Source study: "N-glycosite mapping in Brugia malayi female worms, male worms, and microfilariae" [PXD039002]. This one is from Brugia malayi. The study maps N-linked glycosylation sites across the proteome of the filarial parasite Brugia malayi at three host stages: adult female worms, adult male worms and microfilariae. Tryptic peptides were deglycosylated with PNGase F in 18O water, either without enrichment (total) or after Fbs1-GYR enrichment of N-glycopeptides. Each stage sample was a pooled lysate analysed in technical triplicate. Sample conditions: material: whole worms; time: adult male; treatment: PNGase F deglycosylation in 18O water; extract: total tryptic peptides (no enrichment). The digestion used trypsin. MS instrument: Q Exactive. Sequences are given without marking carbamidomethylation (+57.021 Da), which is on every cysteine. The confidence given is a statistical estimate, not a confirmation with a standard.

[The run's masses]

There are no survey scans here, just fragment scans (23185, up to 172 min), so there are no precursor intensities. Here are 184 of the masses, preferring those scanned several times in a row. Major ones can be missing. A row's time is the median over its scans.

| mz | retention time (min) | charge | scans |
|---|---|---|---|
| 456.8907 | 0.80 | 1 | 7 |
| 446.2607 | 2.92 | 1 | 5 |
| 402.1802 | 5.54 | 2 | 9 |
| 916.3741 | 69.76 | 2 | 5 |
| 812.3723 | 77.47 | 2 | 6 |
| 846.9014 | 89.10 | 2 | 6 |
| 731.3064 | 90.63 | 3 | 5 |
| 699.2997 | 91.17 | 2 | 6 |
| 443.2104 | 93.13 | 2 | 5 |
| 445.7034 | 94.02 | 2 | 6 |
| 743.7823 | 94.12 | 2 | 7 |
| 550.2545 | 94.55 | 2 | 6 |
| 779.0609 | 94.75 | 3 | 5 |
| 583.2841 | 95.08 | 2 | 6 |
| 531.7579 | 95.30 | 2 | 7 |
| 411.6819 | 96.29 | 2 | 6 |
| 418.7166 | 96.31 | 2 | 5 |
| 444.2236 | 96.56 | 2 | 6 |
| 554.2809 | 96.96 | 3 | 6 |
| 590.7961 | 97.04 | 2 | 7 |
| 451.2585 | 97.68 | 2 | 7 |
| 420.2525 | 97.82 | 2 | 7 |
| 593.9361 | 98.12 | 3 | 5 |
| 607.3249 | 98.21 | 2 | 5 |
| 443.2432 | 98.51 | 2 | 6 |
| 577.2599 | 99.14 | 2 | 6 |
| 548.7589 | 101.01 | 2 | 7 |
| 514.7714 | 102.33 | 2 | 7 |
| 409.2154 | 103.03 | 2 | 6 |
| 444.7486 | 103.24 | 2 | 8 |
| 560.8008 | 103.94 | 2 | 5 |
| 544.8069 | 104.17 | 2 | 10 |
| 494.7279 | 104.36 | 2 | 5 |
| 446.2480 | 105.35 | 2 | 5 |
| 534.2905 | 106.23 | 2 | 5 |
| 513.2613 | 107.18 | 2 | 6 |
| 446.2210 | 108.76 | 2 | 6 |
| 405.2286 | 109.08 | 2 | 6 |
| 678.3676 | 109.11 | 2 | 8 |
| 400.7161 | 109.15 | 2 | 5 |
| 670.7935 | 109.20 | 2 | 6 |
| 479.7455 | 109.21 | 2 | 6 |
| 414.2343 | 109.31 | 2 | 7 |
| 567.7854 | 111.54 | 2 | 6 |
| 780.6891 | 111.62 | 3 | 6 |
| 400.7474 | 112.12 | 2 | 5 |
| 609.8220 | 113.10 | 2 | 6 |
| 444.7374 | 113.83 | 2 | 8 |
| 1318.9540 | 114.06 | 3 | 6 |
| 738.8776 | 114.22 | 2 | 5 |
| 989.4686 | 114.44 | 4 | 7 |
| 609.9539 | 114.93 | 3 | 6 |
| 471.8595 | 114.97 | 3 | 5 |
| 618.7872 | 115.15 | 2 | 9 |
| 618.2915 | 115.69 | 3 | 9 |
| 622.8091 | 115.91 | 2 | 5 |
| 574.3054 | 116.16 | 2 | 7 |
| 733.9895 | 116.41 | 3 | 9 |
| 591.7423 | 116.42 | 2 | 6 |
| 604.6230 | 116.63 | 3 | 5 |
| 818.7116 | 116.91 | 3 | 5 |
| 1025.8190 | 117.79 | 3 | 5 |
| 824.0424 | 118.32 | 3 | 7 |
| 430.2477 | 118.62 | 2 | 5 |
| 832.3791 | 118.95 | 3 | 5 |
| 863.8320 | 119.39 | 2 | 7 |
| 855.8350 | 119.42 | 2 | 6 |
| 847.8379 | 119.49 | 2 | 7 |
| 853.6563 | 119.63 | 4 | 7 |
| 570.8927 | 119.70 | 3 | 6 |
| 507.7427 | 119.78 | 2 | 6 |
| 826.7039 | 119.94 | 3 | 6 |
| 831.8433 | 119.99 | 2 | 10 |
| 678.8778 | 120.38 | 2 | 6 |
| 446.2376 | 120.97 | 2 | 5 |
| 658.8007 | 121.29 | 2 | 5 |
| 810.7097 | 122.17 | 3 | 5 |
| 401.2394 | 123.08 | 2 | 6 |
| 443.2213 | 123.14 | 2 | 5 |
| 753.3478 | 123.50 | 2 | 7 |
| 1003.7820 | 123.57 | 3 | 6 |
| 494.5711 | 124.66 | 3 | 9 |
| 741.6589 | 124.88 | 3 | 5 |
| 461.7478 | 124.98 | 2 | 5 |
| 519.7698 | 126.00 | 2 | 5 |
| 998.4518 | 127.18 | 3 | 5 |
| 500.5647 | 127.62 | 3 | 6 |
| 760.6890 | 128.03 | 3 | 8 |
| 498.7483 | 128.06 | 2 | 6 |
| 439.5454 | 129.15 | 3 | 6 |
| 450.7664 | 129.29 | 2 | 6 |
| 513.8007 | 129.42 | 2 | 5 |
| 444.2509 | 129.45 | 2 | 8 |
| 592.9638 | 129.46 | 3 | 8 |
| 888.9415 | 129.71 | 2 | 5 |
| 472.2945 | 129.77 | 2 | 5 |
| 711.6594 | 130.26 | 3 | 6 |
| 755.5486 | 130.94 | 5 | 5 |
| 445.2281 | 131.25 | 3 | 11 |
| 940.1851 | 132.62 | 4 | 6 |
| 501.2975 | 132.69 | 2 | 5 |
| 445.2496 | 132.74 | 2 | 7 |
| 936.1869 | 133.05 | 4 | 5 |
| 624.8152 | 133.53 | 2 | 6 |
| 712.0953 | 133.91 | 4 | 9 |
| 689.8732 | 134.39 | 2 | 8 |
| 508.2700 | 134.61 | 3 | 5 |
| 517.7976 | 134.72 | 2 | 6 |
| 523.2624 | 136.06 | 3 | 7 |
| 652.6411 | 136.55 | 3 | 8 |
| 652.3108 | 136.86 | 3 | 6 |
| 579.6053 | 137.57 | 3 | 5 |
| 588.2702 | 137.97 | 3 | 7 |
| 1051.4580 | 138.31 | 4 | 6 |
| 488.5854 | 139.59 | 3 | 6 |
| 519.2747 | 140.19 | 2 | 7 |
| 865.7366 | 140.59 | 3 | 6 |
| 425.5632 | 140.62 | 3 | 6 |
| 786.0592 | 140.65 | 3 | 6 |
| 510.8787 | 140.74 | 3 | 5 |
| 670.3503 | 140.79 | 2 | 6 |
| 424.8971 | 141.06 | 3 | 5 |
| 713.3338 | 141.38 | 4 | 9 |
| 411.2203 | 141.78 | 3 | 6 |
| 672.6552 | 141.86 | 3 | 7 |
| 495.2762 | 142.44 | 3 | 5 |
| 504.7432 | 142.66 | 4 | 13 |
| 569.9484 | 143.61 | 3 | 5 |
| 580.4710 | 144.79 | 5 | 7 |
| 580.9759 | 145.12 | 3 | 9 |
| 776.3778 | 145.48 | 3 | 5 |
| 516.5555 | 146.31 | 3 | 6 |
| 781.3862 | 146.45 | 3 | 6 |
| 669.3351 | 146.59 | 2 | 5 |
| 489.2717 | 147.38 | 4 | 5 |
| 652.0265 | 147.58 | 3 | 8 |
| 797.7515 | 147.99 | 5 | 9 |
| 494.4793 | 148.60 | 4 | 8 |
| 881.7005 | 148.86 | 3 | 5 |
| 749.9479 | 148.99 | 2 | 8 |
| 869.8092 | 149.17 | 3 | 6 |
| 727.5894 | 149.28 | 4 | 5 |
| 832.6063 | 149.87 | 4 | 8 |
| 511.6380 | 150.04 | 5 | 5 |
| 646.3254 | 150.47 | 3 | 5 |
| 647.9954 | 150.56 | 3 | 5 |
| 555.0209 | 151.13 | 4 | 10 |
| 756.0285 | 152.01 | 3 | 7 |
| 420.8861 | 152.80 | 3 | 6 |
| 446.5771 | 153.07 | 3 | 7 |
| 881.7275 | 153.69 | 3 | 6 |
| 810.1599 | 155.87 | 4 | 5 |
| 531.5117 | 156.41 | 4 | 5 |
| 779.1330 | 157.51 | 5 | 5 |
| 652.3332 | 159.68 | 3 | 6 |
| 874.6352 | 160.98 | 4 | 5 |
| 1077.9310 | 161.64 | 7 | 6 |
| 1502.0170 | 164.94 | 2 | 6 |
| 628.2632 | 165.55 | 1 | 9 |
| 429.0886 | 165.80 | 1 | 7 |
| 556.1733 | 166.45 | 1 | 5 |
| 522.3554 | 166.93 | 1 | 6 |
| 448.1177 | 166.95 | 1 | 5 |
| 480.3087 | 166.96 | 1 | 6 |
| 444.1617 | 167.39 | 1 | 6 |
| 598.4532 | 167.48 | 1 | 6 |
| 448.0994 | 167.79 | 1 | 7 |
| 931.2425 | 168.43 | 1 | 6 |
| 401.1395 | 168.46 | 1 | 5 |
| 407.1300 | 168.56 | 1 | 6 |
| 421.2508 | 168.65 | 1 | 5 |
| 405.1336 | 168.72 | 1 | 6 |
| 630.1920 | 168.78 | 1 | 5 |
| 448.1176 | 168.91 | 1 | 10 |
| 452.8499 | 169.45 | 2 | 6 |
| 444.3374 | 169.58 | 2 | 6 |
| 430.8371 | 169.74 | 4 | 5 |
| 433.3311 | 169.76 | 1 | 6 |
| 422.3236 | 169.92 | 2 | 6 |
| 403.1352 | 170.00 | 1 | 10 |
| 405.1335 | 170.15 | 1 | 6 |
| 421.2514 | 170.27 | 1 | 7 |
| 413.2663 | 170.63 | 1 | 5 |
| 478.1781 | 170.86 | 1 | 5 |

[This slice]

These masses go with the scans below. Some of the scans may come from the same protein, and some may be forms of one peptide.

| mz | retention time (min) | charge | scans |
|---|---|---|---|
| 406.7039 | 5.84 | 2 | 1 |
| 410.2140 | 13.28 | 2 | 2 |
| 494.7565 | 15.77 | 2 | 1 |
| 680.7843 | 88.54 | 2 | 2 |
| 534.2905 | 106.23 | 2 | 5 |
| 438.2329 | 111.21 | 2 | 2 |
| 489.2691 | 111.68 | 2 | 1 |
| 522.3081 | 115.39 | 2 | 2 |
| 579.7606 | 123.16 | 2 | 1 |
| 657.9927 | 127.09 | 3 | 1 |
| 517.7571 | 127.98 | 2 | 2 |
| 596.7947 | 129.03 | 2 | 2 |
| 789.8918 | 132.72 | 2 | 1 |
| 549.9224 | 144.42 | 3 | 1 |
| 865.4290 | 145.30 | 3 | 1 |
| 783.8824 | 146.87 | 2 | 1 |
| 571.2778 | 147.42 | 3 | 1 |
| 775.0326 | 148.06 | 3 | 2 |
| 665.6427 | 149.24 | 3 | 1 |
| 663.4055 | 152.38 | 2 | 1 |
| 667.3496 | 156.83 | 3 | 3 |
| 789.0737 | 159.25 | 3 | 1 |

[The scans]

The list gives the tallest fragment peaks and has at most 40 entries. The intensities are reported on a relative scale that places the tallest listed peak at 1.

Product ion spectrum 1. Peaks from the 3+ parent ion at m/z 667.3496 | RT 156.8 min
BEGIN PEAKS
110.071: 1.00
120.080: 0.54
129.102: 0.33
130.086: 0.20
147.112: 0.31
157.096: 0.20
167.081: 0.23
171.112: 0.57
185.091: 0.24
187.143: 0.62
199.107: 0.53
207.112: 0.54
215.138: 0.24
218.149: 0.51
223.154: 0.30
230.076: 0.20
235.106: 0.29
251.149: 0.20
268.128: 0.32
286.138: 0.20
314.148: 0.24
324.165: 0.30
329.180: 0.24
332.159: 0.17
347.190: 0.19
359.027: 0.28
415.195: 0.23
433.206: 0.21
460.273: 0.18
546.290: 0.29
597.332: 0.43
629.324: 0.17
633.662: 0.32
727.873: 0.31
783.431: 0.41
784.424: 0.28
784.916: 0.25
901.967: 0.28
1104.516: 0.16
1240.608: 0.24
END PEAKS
Proposed peptide: TPSFITINDDLSVHIEAK 0.99
Peak labels: [(147.112, "y1"), (218.149, "y2"), (347.190, "y3"), (460.273, "y4"), (597.332, "y5"), (783.431, "y7"), (1240.608, "y11"), (727.873, "y13 2+"), (633.662, "y17 3+"), (199.107, "b2"), (286.138, "b3"), (433.206, "b4"), (546.290, "b5"), (1104.516, "b10"), (129.102, "y1-H2O"), (130.086, "y1-NH3"), (329.180, "y3-H2O"), (268.128, "b3-H2O"), (415.195, "b4-H2O"), (629.324, "b6-H2O"), (171.112, "a2"), (157.096, "PS-CO internal"), (167.081, "PS-H2O internal"), (185.091, "PS internal"), (187.143, "IT-CO internal"), (207.112, "SF-CO internal"), (215.138, "IT internal"), (223.154, "HI-CO internal"), (230.076, "ND internal"), (235.106, "SF internal"), (251.149, "HI internal"), (314.148, "PSF-H2O internal"), (324.165, "SVH internal"), (332.159, "PSF internal"), (110.071, "imm(H)"), (120.080, "imm(F)")]

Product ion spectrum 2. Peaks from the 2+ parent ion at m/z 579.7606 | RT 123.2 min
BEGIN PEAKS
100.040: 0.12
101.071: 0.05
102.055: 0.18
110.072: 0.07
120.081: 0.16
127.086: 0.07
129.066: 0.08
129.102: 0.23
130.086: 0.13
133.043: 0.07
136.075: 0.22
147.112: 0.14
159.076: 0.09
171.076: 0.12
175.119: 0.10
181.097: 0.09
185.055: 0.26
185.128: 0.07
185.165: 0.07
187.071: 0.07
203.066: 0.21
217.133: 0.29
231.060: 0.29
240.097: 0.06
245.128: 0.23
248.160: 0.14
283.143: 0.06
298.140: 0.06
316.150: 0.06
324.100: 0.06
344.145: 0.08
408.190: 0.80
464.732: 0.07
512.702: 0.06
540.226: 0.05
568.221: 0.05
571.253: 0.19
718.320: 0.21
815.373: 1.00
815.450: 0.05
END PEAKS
Proposed peptide: DDLPFYCTK 0.99
Peak labels: [(147.112, "y1"), (248.160, "y2"), (408.190, "y3"), (571.253, "y4"), (718.320, "y5"), (815.373, "y6"), (464.732, "y7 2+"), (231.060, "b2"), (344.145, "b3"), (129.102, "y1-H2O"), (130.086, "y1-NH3"), (203.066, "a2"), (316.150, "a3"), (217.133, "PF-CO internal"), (245.128, "PF internal"), (324.100, "YC internal"), (568.221, "PFYC internal"), (120.081, "imm(F)"), (133.043, "imm(C(cam))"), (136.075, "imm(Y)")]

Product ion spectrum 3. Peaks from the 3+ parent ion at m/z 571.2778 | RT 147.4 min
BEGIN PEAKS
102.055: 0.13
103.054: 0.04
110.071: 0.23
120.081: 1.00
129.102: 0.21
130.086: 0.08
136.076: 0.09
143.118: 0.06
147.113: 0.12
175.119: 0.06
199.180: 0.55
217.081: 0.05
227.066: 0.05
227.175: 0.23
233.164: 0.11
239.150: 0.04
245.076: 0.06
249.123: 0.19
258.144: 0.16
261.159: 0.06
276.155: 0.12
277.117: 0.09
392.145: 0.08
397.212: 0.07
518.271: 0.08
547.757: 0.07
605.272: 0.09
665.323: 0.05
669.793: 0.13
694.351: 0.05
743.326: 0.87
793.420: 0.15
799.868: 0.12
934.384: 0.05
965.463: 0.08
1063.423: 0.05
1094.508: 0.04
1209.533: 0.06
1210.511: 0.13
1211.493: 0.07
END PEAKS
Proposed peptide: ILFEDEGDVRFDEK 0.99
Peak labels: [(147.113, "y1"), (276.155, "y2"), (694.351, "y5"), (793.420, "y6"), (397.212, "y6 2+"), (965.463, "y8"), (1094.508, "y9"), (547.757, "y9 2+"), (1209.533, "y10"), (605.272, "y10 2+"), (669.793, "y11 2+"), (743.326, "y12 2+"), (799.868, "y13 2+"), (227.175, "b2"), (129.102, "y1-H2O"), (130.086, "y1-NH3"), (258.144, "y2-H2O"), (199.180, "a2"), (217.081, "ED-CO internal"), (227.066, "ED-H2O internal"), (233.164, "LF-CO internal"), (245.076, "ED internal"), (249.123, "FE-CO internal"), (261.159, "LF internal"), (277.117, "FE internal"), (392.145, "FED internal"), (518.271, "DVRF internal"), (102.055, "imm(E)"), (120.081, "imm(F)")]

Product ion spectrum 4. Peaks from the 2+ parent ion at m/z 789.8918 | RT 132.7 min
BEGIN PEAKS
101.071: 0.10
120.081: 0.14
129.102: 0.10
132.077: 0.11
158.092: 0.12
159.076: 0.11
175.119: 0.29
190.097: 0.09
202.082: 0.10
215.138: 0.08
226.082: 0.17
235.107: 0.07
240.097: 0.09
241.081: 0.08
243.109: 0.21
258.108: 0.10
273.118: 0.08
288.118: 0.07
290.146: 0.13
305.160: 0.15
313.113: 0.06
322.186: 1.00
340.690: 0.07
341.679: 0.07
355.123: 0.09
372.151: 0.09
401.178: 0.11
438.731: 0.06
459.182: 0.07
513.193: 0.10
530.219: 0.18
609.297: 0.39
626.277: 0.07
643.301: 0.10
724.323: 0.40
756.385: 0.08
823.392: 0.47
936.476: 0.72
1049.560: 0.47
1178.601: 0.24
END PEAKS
Proposed peptide: ASNQEILVDATDFR 0.99
Peak labels: [(175.119, "y1"), (322.186, "y2"), (609.297, "y5"), (724.323, "y6"), (823.392, "y7"), (936.476, "y8"), (1049.560, "y9"), (1178.601, "y10"), (159.076, "b2"), (273.118, "b3"), (401.178, "b4"), (530.219, "b5"), (643.301, "b6"), (756.385, "b7"), (158.092, "y1-NH3"), (305.160, "y2-NH3"), (513.193, "b5-NH3"), (626.277, "b6-NH3"), (202.082, "SN internal"), (240.097, "QE-H2O internal"), (243.109, "NQ internal"), (258.108, "QE internal"), (288.118, "DAT internal"), (372.151, "NQE internal"), (459.182, "SNQE internal"), (101.071, "imm(Q)"), (120.081, "imm(F)")]

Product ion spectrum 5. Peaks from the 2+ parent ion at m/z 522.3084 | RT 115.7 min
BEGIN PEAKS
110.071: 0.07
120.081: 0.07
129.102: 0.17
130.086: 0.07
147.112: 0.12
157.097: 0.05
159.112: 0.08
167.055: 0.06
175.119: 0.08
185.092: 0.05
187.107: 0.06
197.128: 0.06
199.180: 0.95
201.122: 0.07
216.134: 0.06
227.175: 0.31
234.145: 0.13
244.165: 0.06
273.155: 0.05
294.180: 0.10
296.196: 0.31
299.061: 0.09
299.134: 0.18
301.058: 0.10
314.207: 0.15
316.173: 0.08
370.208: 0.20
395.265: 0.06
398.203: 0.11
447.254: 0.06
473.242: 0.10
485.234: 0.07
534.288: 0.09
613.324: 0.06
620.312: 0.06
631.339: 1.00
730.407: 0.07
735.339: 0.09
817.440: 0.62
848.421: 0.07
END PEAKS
Proposed peptide: LISVPSGGVSK 0.99
Peak labels: [(147.112, "y1"), (234.145, "y2"), (447.254, "y5"), (534.288, "y6"), (631.339, "y7"), (316.173, "y7 2+"), (730.407, "y8"), (817.440, "y9"), (227.175, "b2"), (314.207, "b3"), (129.102, "y1-H2O"), (130.086, "y1-NH3"), (216.134, "y2-H2O"), (613.324, "y7-H2O"), (296.196, "b3-H2O"), (395.265, "b4-H2O"), (199.180, "a2"), (157.097, "GV internal"), (159.112, "SV-CO internal"), (185.092, "PS internal"), (187.107, "SV internal"), (197.128, "VP internal"), (201.122, "IS internal"), (299.134, "PSGG internal"), (398.203, "PSGGV internal"), (485.234, "PSGGVS internal")]

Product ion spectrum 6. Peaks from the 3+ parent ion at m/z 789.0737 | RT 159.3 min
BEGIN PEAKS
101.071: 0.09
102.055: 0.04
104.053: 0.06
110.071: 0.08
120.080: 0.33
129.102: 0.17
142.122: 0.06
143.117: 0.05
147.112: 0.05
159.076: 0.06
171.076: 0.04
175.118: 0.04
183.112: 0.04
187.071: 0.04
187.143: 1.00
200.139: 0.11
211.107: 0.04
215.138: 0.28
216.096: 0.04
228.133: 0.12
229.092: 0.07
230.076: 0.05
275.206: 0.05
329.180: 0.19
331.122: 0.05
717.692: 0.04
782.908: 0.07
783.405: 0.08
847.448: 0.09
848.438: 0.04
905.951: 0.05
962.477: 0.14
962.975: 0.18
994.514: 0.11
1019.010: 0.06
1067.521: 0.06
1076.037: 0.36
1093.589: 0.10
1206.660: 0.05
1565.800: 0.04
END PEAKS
Proposed peptide: TINLNNMGEATIVFTNDELKK 0.99
Peak labels: [(147.112, "y1"), (275.206, "y2"), (847.448, "y7"), (994.514, "y8"), (1093.589, "y9"), (1206.660, "y10"), (782.908, "y14 2+"), (848.438, "y15 2+"), (962.477, "y17 2+"), (1019.010, "y18 2+"), (1076.037, "y19 2+"), (717.692, "y19 3+"), (215.138, "b2"), (329.180, "b3"), (129.102, "y1-H2O"), (1067.521, "y19-NH3 2+"), (187.143, "a2"), (159.076, "GE-CO internal"), (187.071, "GE internal"), (200.139, "IN-CO internal"), (216.096, "TN internal"), (228.133, "IN internal"), (229.092, "NN internal"), (230.076, "ND internal"), (331.122, "TND internal"), (102.055, "imm(E)"), (104.053, "imm(M)"), (120.080, "imm(F)"), (783.405, "y14 2+ M+1"), (962.975, "y17 2+ M+1")]

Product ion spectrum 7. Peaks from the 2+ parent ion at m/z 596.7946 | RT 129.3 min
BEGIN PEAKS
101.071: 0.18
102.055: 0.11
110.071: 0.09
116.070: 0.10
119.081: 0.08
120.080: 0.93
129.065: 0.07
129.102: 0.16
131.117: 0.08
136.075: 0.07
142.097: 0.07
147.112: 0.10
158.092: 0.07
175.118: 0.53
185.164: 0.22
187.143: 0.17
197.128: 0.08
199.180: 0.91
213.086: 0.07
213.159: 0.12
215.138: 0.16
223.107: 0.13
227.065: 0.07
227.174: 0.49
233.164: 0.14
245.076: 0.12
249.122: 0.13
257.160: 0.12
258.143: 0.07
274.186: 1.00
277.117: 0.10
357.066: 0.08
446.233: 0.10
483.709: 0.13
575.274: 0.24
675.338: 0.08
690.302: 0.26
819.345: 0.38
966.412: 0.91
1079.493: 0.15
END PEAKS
Compared with scan 3, the neutral mass is about 519.24 Da lighter. Recurring here: scan 3's b2. Shifted by that mass: scan 3's y5 to 175.118 (y1 here), y6 to 274.186 (y2 here), y8 to 446.233 (y4 here), y9 to 575.274 (y5 here), y10 to 690.302 (y6 here).
Proposed peptide: ILFEDEGDVR 0.99
Peak labels: [(175.118, "y1"), (274.186, "y2"), (446.233, "y4"), (575.274, "y5"), (690.302, "y6"), (819.345, "y7"), (966.412, "y8"), (483.709, "y8 2+"), (1079.493, "y9"), (227.174, "b2"), (158.092, "y1-NH3"), (257.160, "y2-NH3"), (199.180, "a2"), (227.065, "ED-H2O internal"), (245.076, "ED internal"), (249.122, "FE-CO internal"), (277.117, "FE internal"), (102.055, "imm(E)"), (120.080, "imm(F)")]

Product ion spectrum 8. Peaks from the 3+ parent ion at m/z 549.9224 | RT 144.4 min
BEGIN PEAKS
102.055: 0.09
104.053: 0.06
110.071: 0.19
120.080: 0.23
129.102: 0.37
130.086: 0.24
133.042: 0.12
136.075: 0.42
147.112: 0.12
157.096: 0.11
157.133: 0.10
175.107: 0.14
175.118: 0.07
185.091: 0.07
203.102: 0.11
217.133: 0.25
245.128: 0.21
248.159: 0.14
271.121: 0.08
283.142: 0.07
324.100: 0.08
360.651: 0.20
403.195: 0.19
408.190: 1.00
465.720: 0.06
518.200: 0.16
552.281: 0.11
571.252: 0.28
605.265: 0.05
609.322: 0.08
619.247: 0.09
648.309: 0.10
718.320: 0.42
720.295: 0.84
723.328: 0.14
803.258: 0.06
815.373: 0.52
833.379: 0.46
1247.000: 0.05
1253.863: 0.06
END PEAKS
Against scan 2, this peptide measures about 489.24 Da heavier. Recurring here: that scan's y1, y2, y3, y4, y5 and y6. Shifted by that mass: that scan's b2 to 720.295 (b6 here), b3 to 833.379 (b7 here).
Proposed peptide: TTMRDDLPFYCTK 0.99
Peak labels: [(147.112, "y1"), (248.159, "y2"), (408.190, "y3"), (571.252, "y4"), (718.320, "y5"), (815.373, "y6"), (723.328, "y11 2+"), (203.102, "b2"), (605.265, "b5"), (720.295, "b6"), (360.651, "b6 2+"), (833.379, "b7"), (465.720, "b8 2+"), (129.102, "y1-H2O"), (130.086, "y1-NH3"), (185.091, "b2-H2O"), (175.107, "a2"), (217.133, "PF-CO internal"), (245.128, "PF internal"), (324.100, "YC internal"), (518.200, "MRDD internal"), (104.053, "imm(M)"), (120.080, "imm(F)"), (133.042, "imm(C(cam))"), (136.075, "imm(Y)")]

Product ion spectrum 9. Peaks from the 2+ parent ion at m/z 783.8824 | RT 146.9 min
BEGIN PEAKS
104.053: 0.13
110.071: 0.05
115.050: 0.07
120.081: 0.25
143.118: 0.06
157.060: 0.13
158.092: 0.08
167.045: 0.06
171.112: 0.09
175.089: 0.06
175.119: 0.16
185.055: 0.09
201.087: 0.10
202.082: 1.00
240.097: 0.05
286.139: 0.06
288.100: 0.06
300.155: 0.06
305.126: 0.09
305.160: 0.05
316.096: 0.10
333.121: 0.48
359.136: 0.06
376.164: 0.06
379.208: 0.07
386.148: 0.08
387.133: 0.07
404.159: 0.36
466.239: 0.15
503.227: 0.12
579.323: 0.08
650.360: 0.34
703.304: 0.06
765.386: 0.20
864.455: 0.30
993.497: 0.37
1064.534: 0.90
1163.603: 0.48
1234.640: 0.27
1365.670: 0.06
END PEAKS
Proposed peptide: SNMAVAEVDALSGFR 0.99
Peak labels: [(175.119, "y1"), (379.208, "y3"), (466.239, "y4"), (579.323, "y5"), (650.360, "y6"), (765.386, "y7"), (864.455, "y8"), (993.497, "y9"), (1064.534, "y10"), (1163.603, "y11"), (1234.640, "y12"), (1365.670, "y13"), (202.082, "b2"), (333.121, "b3"), (404.159, "b4"), (503.227, "b5"), (703.304, "b7"), (158.092, "y1-NH3"), (305.160, "y2-NH3"), (185.055, "b2-NH3"), (316.096, "b3-NH3"), (386.148, "b4-H2O"), (387.133, "b4-NH3"), (305.126, "a3"), (376.164, "a4"), (143.118, "AV-CO internal"), (171.112, "AV internal"), (201.087, "AE internal"), (286.139, "VDA internal"), (300.155, "VAE internal"), (104.053, "imm(M)"), (120.081, "imm(F)")]

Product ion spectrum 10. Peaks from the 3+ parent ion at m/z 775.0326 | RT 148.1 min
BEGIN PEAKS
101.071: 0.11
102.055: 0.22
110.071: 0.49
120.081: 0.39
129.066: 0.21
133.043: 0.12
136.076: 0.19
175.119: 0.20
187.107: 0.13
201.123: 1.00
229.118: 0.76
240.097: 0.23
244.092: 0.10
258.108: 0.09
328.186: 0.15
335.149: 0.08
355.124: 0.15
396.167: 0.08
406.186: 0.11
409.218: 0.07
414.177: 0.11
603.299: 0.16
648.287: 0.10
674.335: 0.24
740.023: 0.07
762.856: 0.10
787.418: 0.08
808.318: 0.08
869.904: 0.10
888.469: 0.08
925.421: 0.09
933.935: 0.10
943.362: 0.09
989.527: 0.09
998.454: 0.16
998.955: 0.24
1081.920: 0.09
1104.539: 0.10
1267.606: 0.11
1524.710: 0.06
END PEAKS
Proposed peptide: DLVEQDVEQYDTTIAGHSFR 0.99
Peak labels: [(175.119, "y1"), (409.218, "y3"), (603.299, "y5"), (674.335, "y6"), (787.418, "y7"), (888.469, "y8"), (1104.539, "y10"), (1267.606, "y11"), (1524.710, "y13"), (762.856, "y13 2+"), (869.904, "y15 2+"), (933.935, "y16 2+"), (998.454, "y17 2+"), (229.118, "b2"), (328.186, "b3"), (925.421, "y16-NH3 2+"), (201.123, "a2"), (129.066, "AG internal"), (240.097, "EQ-H2O internal"), (244.092, "QD internal"), (258.108, "EQ internal"), (101.071, "imm(Q)"), (102.055, "imm(E)"), (110.071, "imm(H)"), (120.081, "imm(F)"), (136.076, "imm(Y)"), (998.955, "y17 2+ M+1")]
Another precursor seems to contribute: EFHYGGCEGNDNRFDSFEECNQACR/4 at m/z 775.30, with y2 335.149, y3 406.186, b3 414.177, y5 648.287, y6 808.318

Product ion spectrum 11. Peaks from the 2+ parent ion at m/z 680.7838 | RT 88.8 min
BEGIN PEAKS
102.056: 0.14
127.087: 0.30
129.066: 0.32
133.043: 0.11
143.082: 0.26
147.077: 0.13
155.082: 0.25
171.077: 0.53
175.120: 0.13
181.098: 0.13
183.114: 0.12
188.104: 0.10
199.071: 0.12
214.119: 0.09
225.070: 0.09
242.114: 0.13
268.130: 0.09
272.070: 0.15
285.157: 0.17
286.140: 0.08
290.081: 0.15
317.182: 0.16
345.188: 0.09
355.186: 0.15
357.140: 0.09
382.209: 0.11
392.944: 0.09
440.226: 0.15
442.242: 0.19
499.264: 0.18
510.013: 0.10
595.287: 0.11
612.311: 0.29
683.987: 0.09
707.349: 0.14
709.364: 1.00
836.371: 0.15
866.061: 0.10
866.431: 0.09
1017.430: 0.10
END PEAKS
Proposed peptide: no confident match

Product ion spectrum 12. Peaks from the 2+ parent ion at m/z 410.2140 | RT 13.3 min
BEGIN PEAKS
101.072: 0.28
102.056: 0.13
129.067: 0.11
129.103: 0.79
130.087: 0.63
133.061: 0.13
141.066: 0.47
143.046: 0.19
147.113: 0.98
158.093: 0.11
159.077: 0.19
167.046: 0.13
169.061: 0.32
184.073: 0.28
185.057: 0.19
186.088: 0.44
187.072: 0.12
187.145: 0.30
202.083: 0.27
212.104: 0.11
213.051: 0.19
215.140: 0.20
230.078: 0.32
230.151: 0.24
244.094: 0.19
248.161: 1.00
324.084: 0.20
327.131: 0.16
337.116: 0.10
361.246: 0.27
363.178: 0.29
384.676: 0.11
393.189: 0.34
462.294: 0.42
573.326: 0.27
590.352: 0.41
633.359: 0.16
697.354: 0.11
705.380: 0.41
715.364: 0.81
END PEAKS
Proposed peptide: NDQTLTK 0.99
Peak labels: [(147.113, "y1"), (248.161, "y2"), (361.246, "y3"), (462.294, "y4"), (590.352, "y5"), (705.380, "y6"), (230.078, "b2"), (129.103, "y1-H2O"), (130.087, "y1-NH3"), (230.151, "y2-H2O"), (573.326, "y5-NH3"), (213.051, "b2-NH3"), (202.083, "a2"), (187.145, "TL-CO internal"), (215.140, "TL internal"), (244.094, "DQ internal"), (101.072, "imm(Q)")]

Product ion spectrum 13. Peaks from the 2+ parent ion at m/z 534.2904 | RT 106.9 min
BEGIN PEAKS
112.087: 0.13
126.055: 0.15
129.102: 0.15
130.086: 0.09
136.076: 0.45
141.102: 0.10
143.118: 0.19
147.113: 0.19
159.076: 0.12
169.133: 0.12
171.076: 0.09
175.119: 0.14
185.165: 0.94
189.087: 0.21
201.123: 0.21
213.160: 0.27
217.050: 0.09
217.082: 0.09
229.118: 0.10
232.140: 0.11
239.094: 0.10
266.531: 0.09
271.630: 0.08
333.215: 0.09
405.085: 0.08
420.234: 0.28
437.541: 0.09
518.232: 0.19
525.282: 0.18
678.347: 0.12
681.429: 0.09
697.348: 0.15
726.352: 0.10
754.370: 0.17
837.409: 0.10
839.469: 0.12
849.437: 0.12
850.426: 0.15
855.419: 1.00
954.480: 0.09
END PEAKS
Proposed peptide: LVTGYGGSSVK 0.99
Peak labels: [(147.113, "y1"), (333.215, "y3"), (697.348, "y7"), (754.370, "y8"), (855.419, "y9"), (954.480, "y10"), (213.160, "b2"), (129.102, "y1-H2O"), (130.086, "y1-NH3"), (837.409, "y9-H2O"), (185.165, "a2"), (525.282, "parent-H2O 2+"), (159.076, "TG internal"), (201.123, "VT internal"), (136.076, "imm(Y)")]

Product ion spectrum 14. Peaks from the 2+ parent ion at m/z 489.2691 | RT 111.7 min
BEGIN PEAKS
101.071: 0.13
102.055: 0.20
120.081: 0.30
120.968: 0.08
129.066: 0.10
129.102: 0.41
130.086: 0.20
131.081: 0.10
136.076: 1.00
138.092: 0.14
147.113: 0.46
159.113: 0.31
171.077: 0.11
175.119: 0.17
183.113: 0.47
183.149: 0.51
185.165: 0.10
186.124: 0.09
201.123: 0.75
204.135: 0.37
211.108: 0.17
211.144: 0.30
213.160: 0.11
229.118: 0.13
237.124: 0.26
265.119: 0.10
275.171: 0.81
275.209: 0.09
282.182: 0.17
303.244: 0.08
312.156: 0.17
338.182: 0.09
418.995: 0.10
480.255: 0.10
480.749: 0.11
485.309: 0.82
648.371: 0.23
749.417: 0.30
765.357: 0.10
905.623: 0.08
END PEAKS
Proposed peptide: EVTYPIAGK 0.99
Peak labels: [(147.113, "y1"), (204.135, "y2"), (275.171, "y3"), (485.309, "y5"), (648.371, "y6"), (749.417, "y7"), (229.118, "b2"), (129.102, "y1-H2O"), (130.086, "y1-NH3"), (186.124, "y2-H2O"), (211.108, "b2-H2O"), (312.156, "b3-H2O"), (102.055, "a1"), (201.123, "a2"), (101.071, "AG-CO internal"), (129.066, "AG internal"), (183.149, "PI-CO internal"), (211.144, "PI internal"), (237.124, "TY-CO internal"), (265.119, "TY internal"), (282.182, "PIA internal"), (136.076, "imm(Y)")]

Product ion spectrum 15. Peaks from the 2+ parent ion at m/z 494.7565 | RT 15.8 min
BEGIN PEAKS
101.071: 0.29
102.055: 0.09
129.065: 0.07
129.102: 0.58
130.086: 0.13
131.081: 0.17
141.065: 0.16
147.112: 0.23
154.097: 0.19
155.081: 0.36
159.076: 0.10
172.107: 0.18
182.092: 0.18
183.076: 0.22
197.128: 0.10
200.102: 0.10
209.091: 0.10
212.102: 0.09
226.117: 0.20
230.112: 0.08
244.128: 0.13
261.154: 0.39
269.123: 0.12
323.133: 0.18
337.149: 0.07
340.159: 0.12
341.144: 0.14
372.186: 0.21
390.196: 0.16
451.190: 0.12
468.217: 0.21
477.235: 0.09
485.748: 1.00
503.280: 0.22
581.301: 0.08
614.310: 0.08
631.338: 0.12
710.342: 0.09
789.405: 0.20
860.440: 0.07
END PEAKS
Proposed peptide: QAGTQIENK 0.99
Peak labels: [(147.112, "y1"), (261.154, "y2"), (390.196, "y3"), (503.280, "y4"), (631.338, "y5"), (789.405, "y7"), (860.440, "y8"), (200.102, "b2"), (129.102, "y1-H2O"), (130.086, "y1-NH3"), (244.128, "y2-NH3"), (372.186, "y3-H2O"), (614.310, "y5-NH3"), (182.092, "b2-H2O"), (183.076, "b2-NH3"), (340.159, "b4-H2O"), (341.144, "b4-NH3"), (468.217, "b5-H2O"), (581.301, "b6-H2O"), (710.342, "b7-H2O"), (101.071, "a1"), (172.107, "a2"), (485.748, "parent-H2O 2+"), (129.065, "AG internal"), (131.081, "GT-CO internal"), (141.065, "GT-H2O internal"), (159.076, "GT internal"), (212.102, "TQ-H2O internal"), (230.112, "TQ internal"), (102.055, "imm(E)")]

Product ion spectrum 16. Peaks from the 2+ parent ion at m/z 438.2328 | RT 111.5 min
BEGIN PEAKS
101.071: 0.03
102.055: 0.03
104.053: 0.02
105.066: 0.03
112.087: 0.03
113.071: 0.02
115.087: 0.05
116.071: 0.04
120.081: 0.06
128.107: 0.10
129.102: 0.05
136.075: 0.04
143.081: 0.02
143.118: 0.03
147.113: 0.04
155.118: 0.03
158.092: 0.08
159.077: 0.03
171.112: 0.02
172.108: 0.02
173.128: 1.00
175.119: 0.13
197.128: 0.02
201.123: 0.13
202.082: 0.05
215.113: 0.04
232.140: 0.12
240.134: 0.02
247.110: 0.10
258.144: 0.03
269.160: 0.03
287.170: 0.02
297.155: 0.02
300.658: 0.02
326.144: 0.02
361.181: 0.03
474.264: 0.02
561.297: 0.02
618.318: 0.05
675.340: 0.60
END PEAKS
Proposed peptide: SIGGSLEGR 0.99
Peak labels: [(175.119, "y1"), (232.140, "y2"), (361.181, "y3"), (474.264, "y4"), (561.297, "y5"), (618.318, "y6"), (675.340, "y7"), (201.123, "b2"), (258.144, "b3"), (158.092, "y1-NH3"), (215.113, "y2-NH3"), (300.658, "y6-H2O 2+"), (240.134, "b3-H2O"), (297.155, "b4-H2O"), (173.128, "a2"), (143.118, "IG-CO internal"), (171.112, "IG internal"), (202.082, "GGS internal"), (102.055, "imm(E)"), (112.087, "imm(R-NH3)")]

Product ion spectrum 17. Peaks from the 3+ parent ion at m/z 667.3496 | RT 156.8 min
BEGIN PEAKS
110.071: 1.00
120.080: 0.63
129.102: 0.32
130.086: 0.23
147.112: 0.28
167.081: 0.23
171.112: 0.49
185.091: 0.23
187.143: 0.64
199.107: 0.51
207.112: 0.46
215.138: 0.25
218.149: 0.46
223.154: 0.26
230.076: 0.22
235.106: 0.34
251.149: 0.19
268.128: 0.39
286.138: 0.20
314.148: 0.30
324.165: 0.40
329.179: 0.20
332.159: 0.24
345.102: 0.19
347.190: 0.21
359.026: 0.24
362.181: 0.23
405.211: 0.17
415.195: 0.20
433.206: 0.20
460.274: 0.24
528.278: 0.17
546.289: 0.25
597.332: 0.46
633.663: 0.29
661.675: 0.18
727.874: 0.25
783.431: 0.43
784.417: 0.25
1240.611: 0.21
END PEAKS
The same precursor as scan 1 and at about the same time. Recurring here: that scan's y2, y3, y4, y5, y7, y11, y13 2+ and y17 3+.
Proposed peptide: TPSFITINDDLSVHIEAK 0.99
Peak labels: [(147.112, "y1"), (218.149, "y2"), (347.190, "y3"), (460.274, "y4"), (597.332, "y5"), (783.431, "y7"), (1240.611, "y11"), (727.874, "y13 2+"), (784.417, "y14 2+"), (633.663, "y17 3+"), (199.107, "b2"), (286.138, "b3"), (433.206, "b4"), (546.289, "b5"), (129.102, "y1-H2O"), (130.086, "y1-NH3"), (329.179, "y3-H2O"), (268.128, "b3-H2O"), (415.195, "b4-H2O"), (528.278, "b5-H2O"), (171.112, "a2"), (405.211, "a4"), (661.675, "parent-NH3 3+"), (167.081, "PS-H2O internal"), (185.091, "PS internal"), (187.143, "IT-CO internal"), (207.112, "SF-CO internal"), (215.138, "IT internal"), (223.154, "HI-CO internal"), (230.076, "ND internal"), (235.106, "SF internal"), (251.149, "HI internal"), (314.148, "PSF-H2O internal"), (324.165, "SVH internal"), (332.159, "PSF internal"), (345.102, "NDD internal"), (110.071, "imm(H)"), (120.080, "imm(F)")]

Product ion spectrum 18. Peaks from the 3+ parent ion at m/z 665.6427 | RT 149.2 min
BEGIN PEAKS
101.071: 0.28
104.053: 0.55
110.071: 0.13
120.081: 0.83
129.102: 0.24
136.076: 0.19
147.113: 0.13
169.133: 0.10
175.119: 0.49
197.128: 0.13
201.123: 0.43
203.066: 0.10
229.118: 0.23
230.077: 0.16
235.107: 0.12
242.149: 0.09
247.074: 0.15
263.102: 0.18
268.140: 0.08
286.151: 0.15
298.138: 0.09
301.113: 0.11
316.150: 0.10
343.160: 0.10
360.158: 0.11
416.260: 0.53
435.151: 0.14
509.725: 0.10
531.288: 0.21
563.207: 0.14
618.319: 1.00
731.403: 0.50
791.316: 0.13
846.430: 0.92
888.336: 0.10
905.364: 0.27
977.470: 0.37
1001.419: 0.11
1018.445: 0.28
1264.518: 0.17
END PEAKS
Proposed peptide: FDGDQLDNLMDISDLQR 0.99
Peak labels: [(175.119, "y1"), (416.260, "y3"), (531.288, "y4"), (618.319, "y5"), (731.403, "y6"), (846.430, "y7"), (977.470, "y8"), (263.102, "b2"), (435.151, "b4"), (563.207, "b5"), (791.316, "b7"), (905.364, "b8"), (1018.445, "b9"), (1264.518, "b11"), (286.151, "y2-NH3"), (888.336, "b8-NH3"), (1001.419, "b9-NH3"), (235.107, "a2"), (201.123, "IS internal"), (203.066, "SD internal"), (229.118, "LD internal"), (230.077, "DN internal"), (242.149, "QL internal"), (247.074, "MD internal"), (298.138, "DIS-H2O internal"), (301.113, "GDQ internal"), (316.150, "DIS internal"), (343.160, "LDN internal"), (360.158, "LMD internal"), (101.071, "imm(Q)"), (104.053, "imm(M)"), (120.081, "imm(F)")]

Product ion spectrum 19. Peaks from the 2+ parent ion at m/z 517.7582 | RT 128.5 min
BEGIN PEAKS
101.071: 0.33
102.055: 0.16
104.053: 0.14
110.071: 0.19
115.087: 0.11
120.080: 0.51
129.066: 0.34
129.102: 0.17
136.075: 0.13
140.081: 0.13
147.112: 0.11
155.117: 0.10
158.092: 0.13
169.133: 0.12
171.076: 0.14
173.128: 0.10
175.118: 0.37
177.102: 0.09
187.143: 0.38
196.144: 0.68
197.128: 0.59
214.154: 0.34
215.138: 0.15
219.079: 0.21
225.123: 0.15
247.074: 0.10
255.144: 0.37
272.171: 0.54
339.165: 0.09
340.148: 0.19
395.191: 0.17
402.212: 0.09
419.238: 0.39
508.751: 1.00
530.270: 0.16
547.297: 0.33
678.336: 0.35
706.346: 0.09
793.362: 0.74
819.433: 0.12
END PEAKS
Proposed peptide: QIDMQFPR 0.99
Peak labels: [(175.118, "y1"), (272.171, "y2"), (419.238, "y3"), (547.297, "y4"), (678.336, "y5"), (793.362, "y6"), (158.092, "y1-NH3"), (255.144, "y2-NH3"), (402.212, "y3-NH3"), (530.270, "y4-NH3"), (225.123, "b2-NH3"), (339.165, "b3-H2O"), (340.148, "b3-NH3"), (101.071, "a1"), (214.154, "a2"), (508.751, "parent-H2O 2+"), (219.079, "DM-CO internal"), (247.074, "DM internal"), (104.053, "imm(M)"), (120.080, "imm(F)")]

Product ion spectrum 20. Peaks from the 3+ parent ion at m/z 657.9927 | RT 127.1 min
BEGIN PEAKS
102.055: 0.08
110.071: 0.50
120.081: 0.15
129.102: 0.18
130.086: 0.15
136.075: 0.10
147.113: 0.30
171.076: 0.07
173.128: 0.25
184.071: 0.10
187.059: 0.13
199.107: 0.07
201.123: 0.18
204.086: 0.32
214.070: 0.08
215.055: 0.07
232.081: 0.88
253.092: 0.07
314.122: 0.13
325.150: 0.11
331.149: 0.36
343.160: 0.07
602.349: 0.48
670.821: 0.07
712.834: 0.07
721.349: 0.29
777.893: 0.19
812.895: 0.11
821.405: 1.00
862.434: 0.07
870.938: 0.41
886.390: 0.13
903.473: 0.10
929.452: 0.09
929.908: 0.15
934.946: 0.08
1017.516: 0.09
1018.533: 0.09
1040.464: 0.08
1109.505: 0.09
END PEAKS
Proposed peptide: NNVSLTADHNTAEPGTSIK isolated at M+3 0.65; NN[Deamidated]VSLTADHNTAEPGTSIK isolated at M+2 0.25; N[Deamidated]NVSLTADHNTAEPGTSIK isolated at M+2 0.10
The extra dalton could be deamidation or an isotope peak.
Peak labels under the best match: [(147.113, "y1"), (602.349, "y6"), (903.473, "y9"), (1017.516, "y10"), (670.821, "y13 2+"), (721.349, "y14 2+"), (777.893, "y15 2+"), (821.405, "y16 2+"), (870.938, "y17 2+"), (129.102, "y1-H2O"), (130.086, "y1-NH3"), (712.834, "y14-NH3 2+"), (812.895, "y16-NH3 2+"), (862.434, "y17-NH3 2+"), (173.128, "SL-CO internal"), (201.123, "SL internal"), (253.092, "DH internal"), (343.160, "PGTS internal"), (102.055, "imm(E)"), (110.071, "imm(H)")]

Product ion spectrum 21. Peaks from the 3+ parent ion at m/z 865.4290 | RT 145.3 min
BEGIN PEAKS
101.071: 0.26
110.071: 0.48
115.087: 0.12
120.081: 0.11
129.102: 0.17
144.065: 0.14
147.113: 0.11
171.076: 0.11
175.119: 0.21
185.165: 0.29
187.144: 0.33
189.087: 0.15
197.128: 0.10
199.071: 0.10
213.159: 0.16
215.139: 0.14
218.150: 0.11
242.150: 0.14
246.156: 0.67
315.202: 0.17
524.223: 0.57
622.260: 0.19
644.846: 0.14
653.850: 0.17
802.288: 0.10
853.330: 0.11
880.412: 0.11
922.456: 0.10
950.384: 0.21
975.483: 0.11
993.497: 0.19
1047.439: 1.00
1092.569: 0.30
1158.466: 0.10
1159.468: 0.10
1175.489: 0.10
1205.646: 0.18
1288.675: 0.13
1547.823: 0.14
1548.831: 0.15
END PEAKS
Proposed peptide: IVDLDAHGTAVITLQPPNN[Deamidated]CTDAR isolated at M+2 0.60; IVDLDAHGTAVITLQ[Deamidated]PPNNCTDAR isolated at M+2 0.15; IVDLDAHGTAVITLQPPN[Deamidated]NCTDAR isolated at M+2 0.15
Peak labels under the best match: [(175.119, "y1"), (246.156, "y2"), (622.260, "y5"), (213.159, "b2"), (922.456, "b9"), (993.497, "b10"), (1092.569, "b11"), (1205.646, "b12"), (653.850, "b13 2+"), (1547.823, "b15"), (975.483, "b10-H2O"), (1288.675, "b13-H2O"), (644.846, "b13-H2O 2+"), (185.165, "a2"), (187.144, "IT-CO internal"), (197.128, "IT-H2O internal"), (215.139, "IT internal"), (242.150, "LQ internal"), (101.071, "imm(Q)"), (110.071, "imm(H)"), (1548.831, "b15 M+1")]

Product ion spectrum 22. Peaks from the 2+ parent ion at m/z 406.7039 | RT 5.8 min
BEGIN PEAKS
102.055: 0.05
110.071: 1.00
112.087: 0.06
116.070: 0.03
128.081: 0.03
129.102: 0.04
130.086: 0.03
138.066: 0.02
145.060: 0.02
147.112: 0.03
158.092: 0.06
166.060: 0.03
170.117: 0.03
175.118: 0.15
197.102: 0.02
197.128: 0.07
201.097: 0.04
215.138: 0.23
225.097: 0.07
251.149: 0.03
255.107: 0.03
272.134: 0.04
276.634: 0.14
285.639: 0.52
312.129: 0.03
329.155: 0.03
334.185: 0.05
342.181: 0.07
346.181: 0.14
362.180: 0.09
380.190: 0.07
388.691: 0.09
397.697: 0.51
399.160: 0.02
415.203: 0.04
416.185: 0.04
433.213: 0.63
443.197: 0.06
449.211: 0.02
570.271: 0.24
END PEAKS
Proposed peptide: ELHSGNR 0.99
Peak labels: [(175.118, "y1"), (346.181, "y3"), (433.213, "y4"), (570.271, "y5"), (285.639, "y5 2+"), (342.181, "y6 2+"), (380.190, "b3"), (158.092, "y1-NH3"), (272.134, "y2-NH3"), (329.155, "y3-NH3"), (415.203, "y4-H2O"), (416.185, "y4-NH3"), (276.634, "y5-H2O 2+"), (362.180, "b3-H2O"), (449.211, "b4-H2O"), (102.055, "a1"), (215.138, "a2"), (397.697, "parent-H2O 2+"), (145.060, "SG internal"), (197.102, "HS-CO internal"), (225.097, "HS internal"), (251.149, "LH internal"), (110.071, "imm(H)"), (112.087, "imm(R-NH3)")]

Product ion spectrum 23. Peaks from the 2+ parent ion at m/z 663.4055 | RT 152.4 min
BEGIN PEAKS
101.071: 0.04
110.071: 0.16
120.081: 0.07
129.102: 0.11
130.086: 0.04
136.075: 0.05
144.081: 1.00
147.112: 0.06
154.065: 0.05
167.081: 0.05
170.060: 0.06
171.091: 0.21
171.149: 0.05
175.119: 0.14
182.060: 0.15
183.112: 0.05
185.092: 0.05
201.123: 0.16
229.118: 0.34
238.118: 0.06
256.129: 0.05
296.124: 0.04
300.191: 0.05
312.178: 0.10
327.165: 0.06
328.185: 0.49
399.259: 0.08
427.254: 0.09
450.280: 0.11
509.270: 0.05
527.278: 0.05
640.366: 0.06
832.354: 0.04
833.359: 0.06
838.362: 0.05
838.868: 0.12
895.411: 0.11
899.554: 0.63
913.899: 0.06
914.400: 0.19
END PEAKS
Proposed peptide: IDVVPSAASLLIK 0.90
Peak labels: [(147.112, "y1"), (899.554, "y9"), (450.280, "y9 2+"), (229.118, "b2"), (328.185, "b3"), (427.254, "b4"), (129.102, "y1-H2O"), (130.086, "y1-NH3"), (201.123, "a2"), (300.191, "a3"), (399.259, "a4"), (238.118, "PSA-H2O internal"), (256.129, "PSA internal"), (327.165, "PSAA internal"), (527.278, "PSAASL internal")]

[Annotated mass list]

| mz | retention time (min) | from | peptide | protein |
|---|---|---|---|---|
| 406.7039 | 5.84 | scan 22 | ELHSGNR | Bma-tep-1 |
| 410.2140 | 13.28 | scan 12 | NDQTLTK | Bma-tep-1 |
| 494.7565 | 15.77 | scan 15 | QAGTQIENK | Bma-tep-1 |
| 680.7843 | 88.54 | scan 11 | unknown | - |
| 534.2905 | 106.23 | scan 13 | LVTGYGGSSVK | Bma-tep-1 |
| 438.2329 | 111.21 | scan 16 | SIGGSLEGR | bma-acer-1.1 |
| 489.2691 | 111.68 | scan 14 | EVTYPIAGK | bma-acer-1.1 |
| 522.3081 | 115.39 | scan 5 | LISVPSGGVSK | Bma-tep-1 |
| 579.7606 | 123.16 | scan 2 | DDLPFYCTK | Bma-tep-1 |
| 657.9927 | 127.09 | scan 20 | NNVSLTADHNTAEPGTSIK isolated at M+3 (uncertain) | Bma-tep-1 |
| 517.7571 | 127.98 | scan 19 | QIDMQFPR | Bma-tep-1 |
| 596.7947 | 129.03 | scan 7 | ILFEDEGDVR | Bma-tep-1 |
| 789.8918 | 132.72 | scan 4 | ASNQEILVDATDFR | Bma-tep-1 |
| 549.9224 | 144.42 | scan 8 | TTMRDDLPFYCTK | Bma-tep-1 |
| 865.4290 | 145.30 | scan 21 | IVDLDAHGTAVITLQPPNN[Deamidated]CTDAR isolated at M+2 (uncertain) | Bma-tep-1 |
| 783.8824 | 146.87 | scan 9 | SNMAVAEVDALSGFR | Bma-tep-1 |
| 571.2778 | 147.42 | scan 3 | ILFEDEGDVRFDEK | Bma-tep-1 |
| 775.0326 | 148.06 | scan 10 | DLVEQDVEQYDTTIAGHSFR | Bma-tep-1 |
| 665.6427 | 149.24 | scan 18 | FDGDQLDNLMDISDLQR | Bma-tep-1 |
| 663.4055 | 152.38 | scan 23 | IDVVPSAASLLIK | bma-rpl-12 |
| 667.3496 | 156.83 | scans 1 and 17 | TPSFITINDDLSVHIEAK | Bma-tep-1 |
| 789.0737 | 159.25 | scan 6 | TINLNNMGEATIVFTNDELKK | Bma-tep-1 |

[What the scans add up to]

- Scans 1, 2, 3, 4, 5, 6, 7, 8, 9, 10, 12, 13, 15, 17, 18, 19, 20, 21 and 22: 18 peptides of TEP1-F (Bma-tep-1, A0A4E9FF11). These scans cover residues 131-144, 197-203, 253-270, 316-336, 339-349, 440-463, 573-586, 593-611, 643-662, 917-927, 991-998, 1056-1064, 1376-1388, 1392-1398 and 1414-1445 of its 1530 residues.
- Scans 14 and 16: 2 peptides of Acetyl-CoA hydrolase/transferase C-terminal domain-containing protein (bma-acer-1.1, A0A0H5S8H0). These scans cover residues 29-46 of its 481 residues.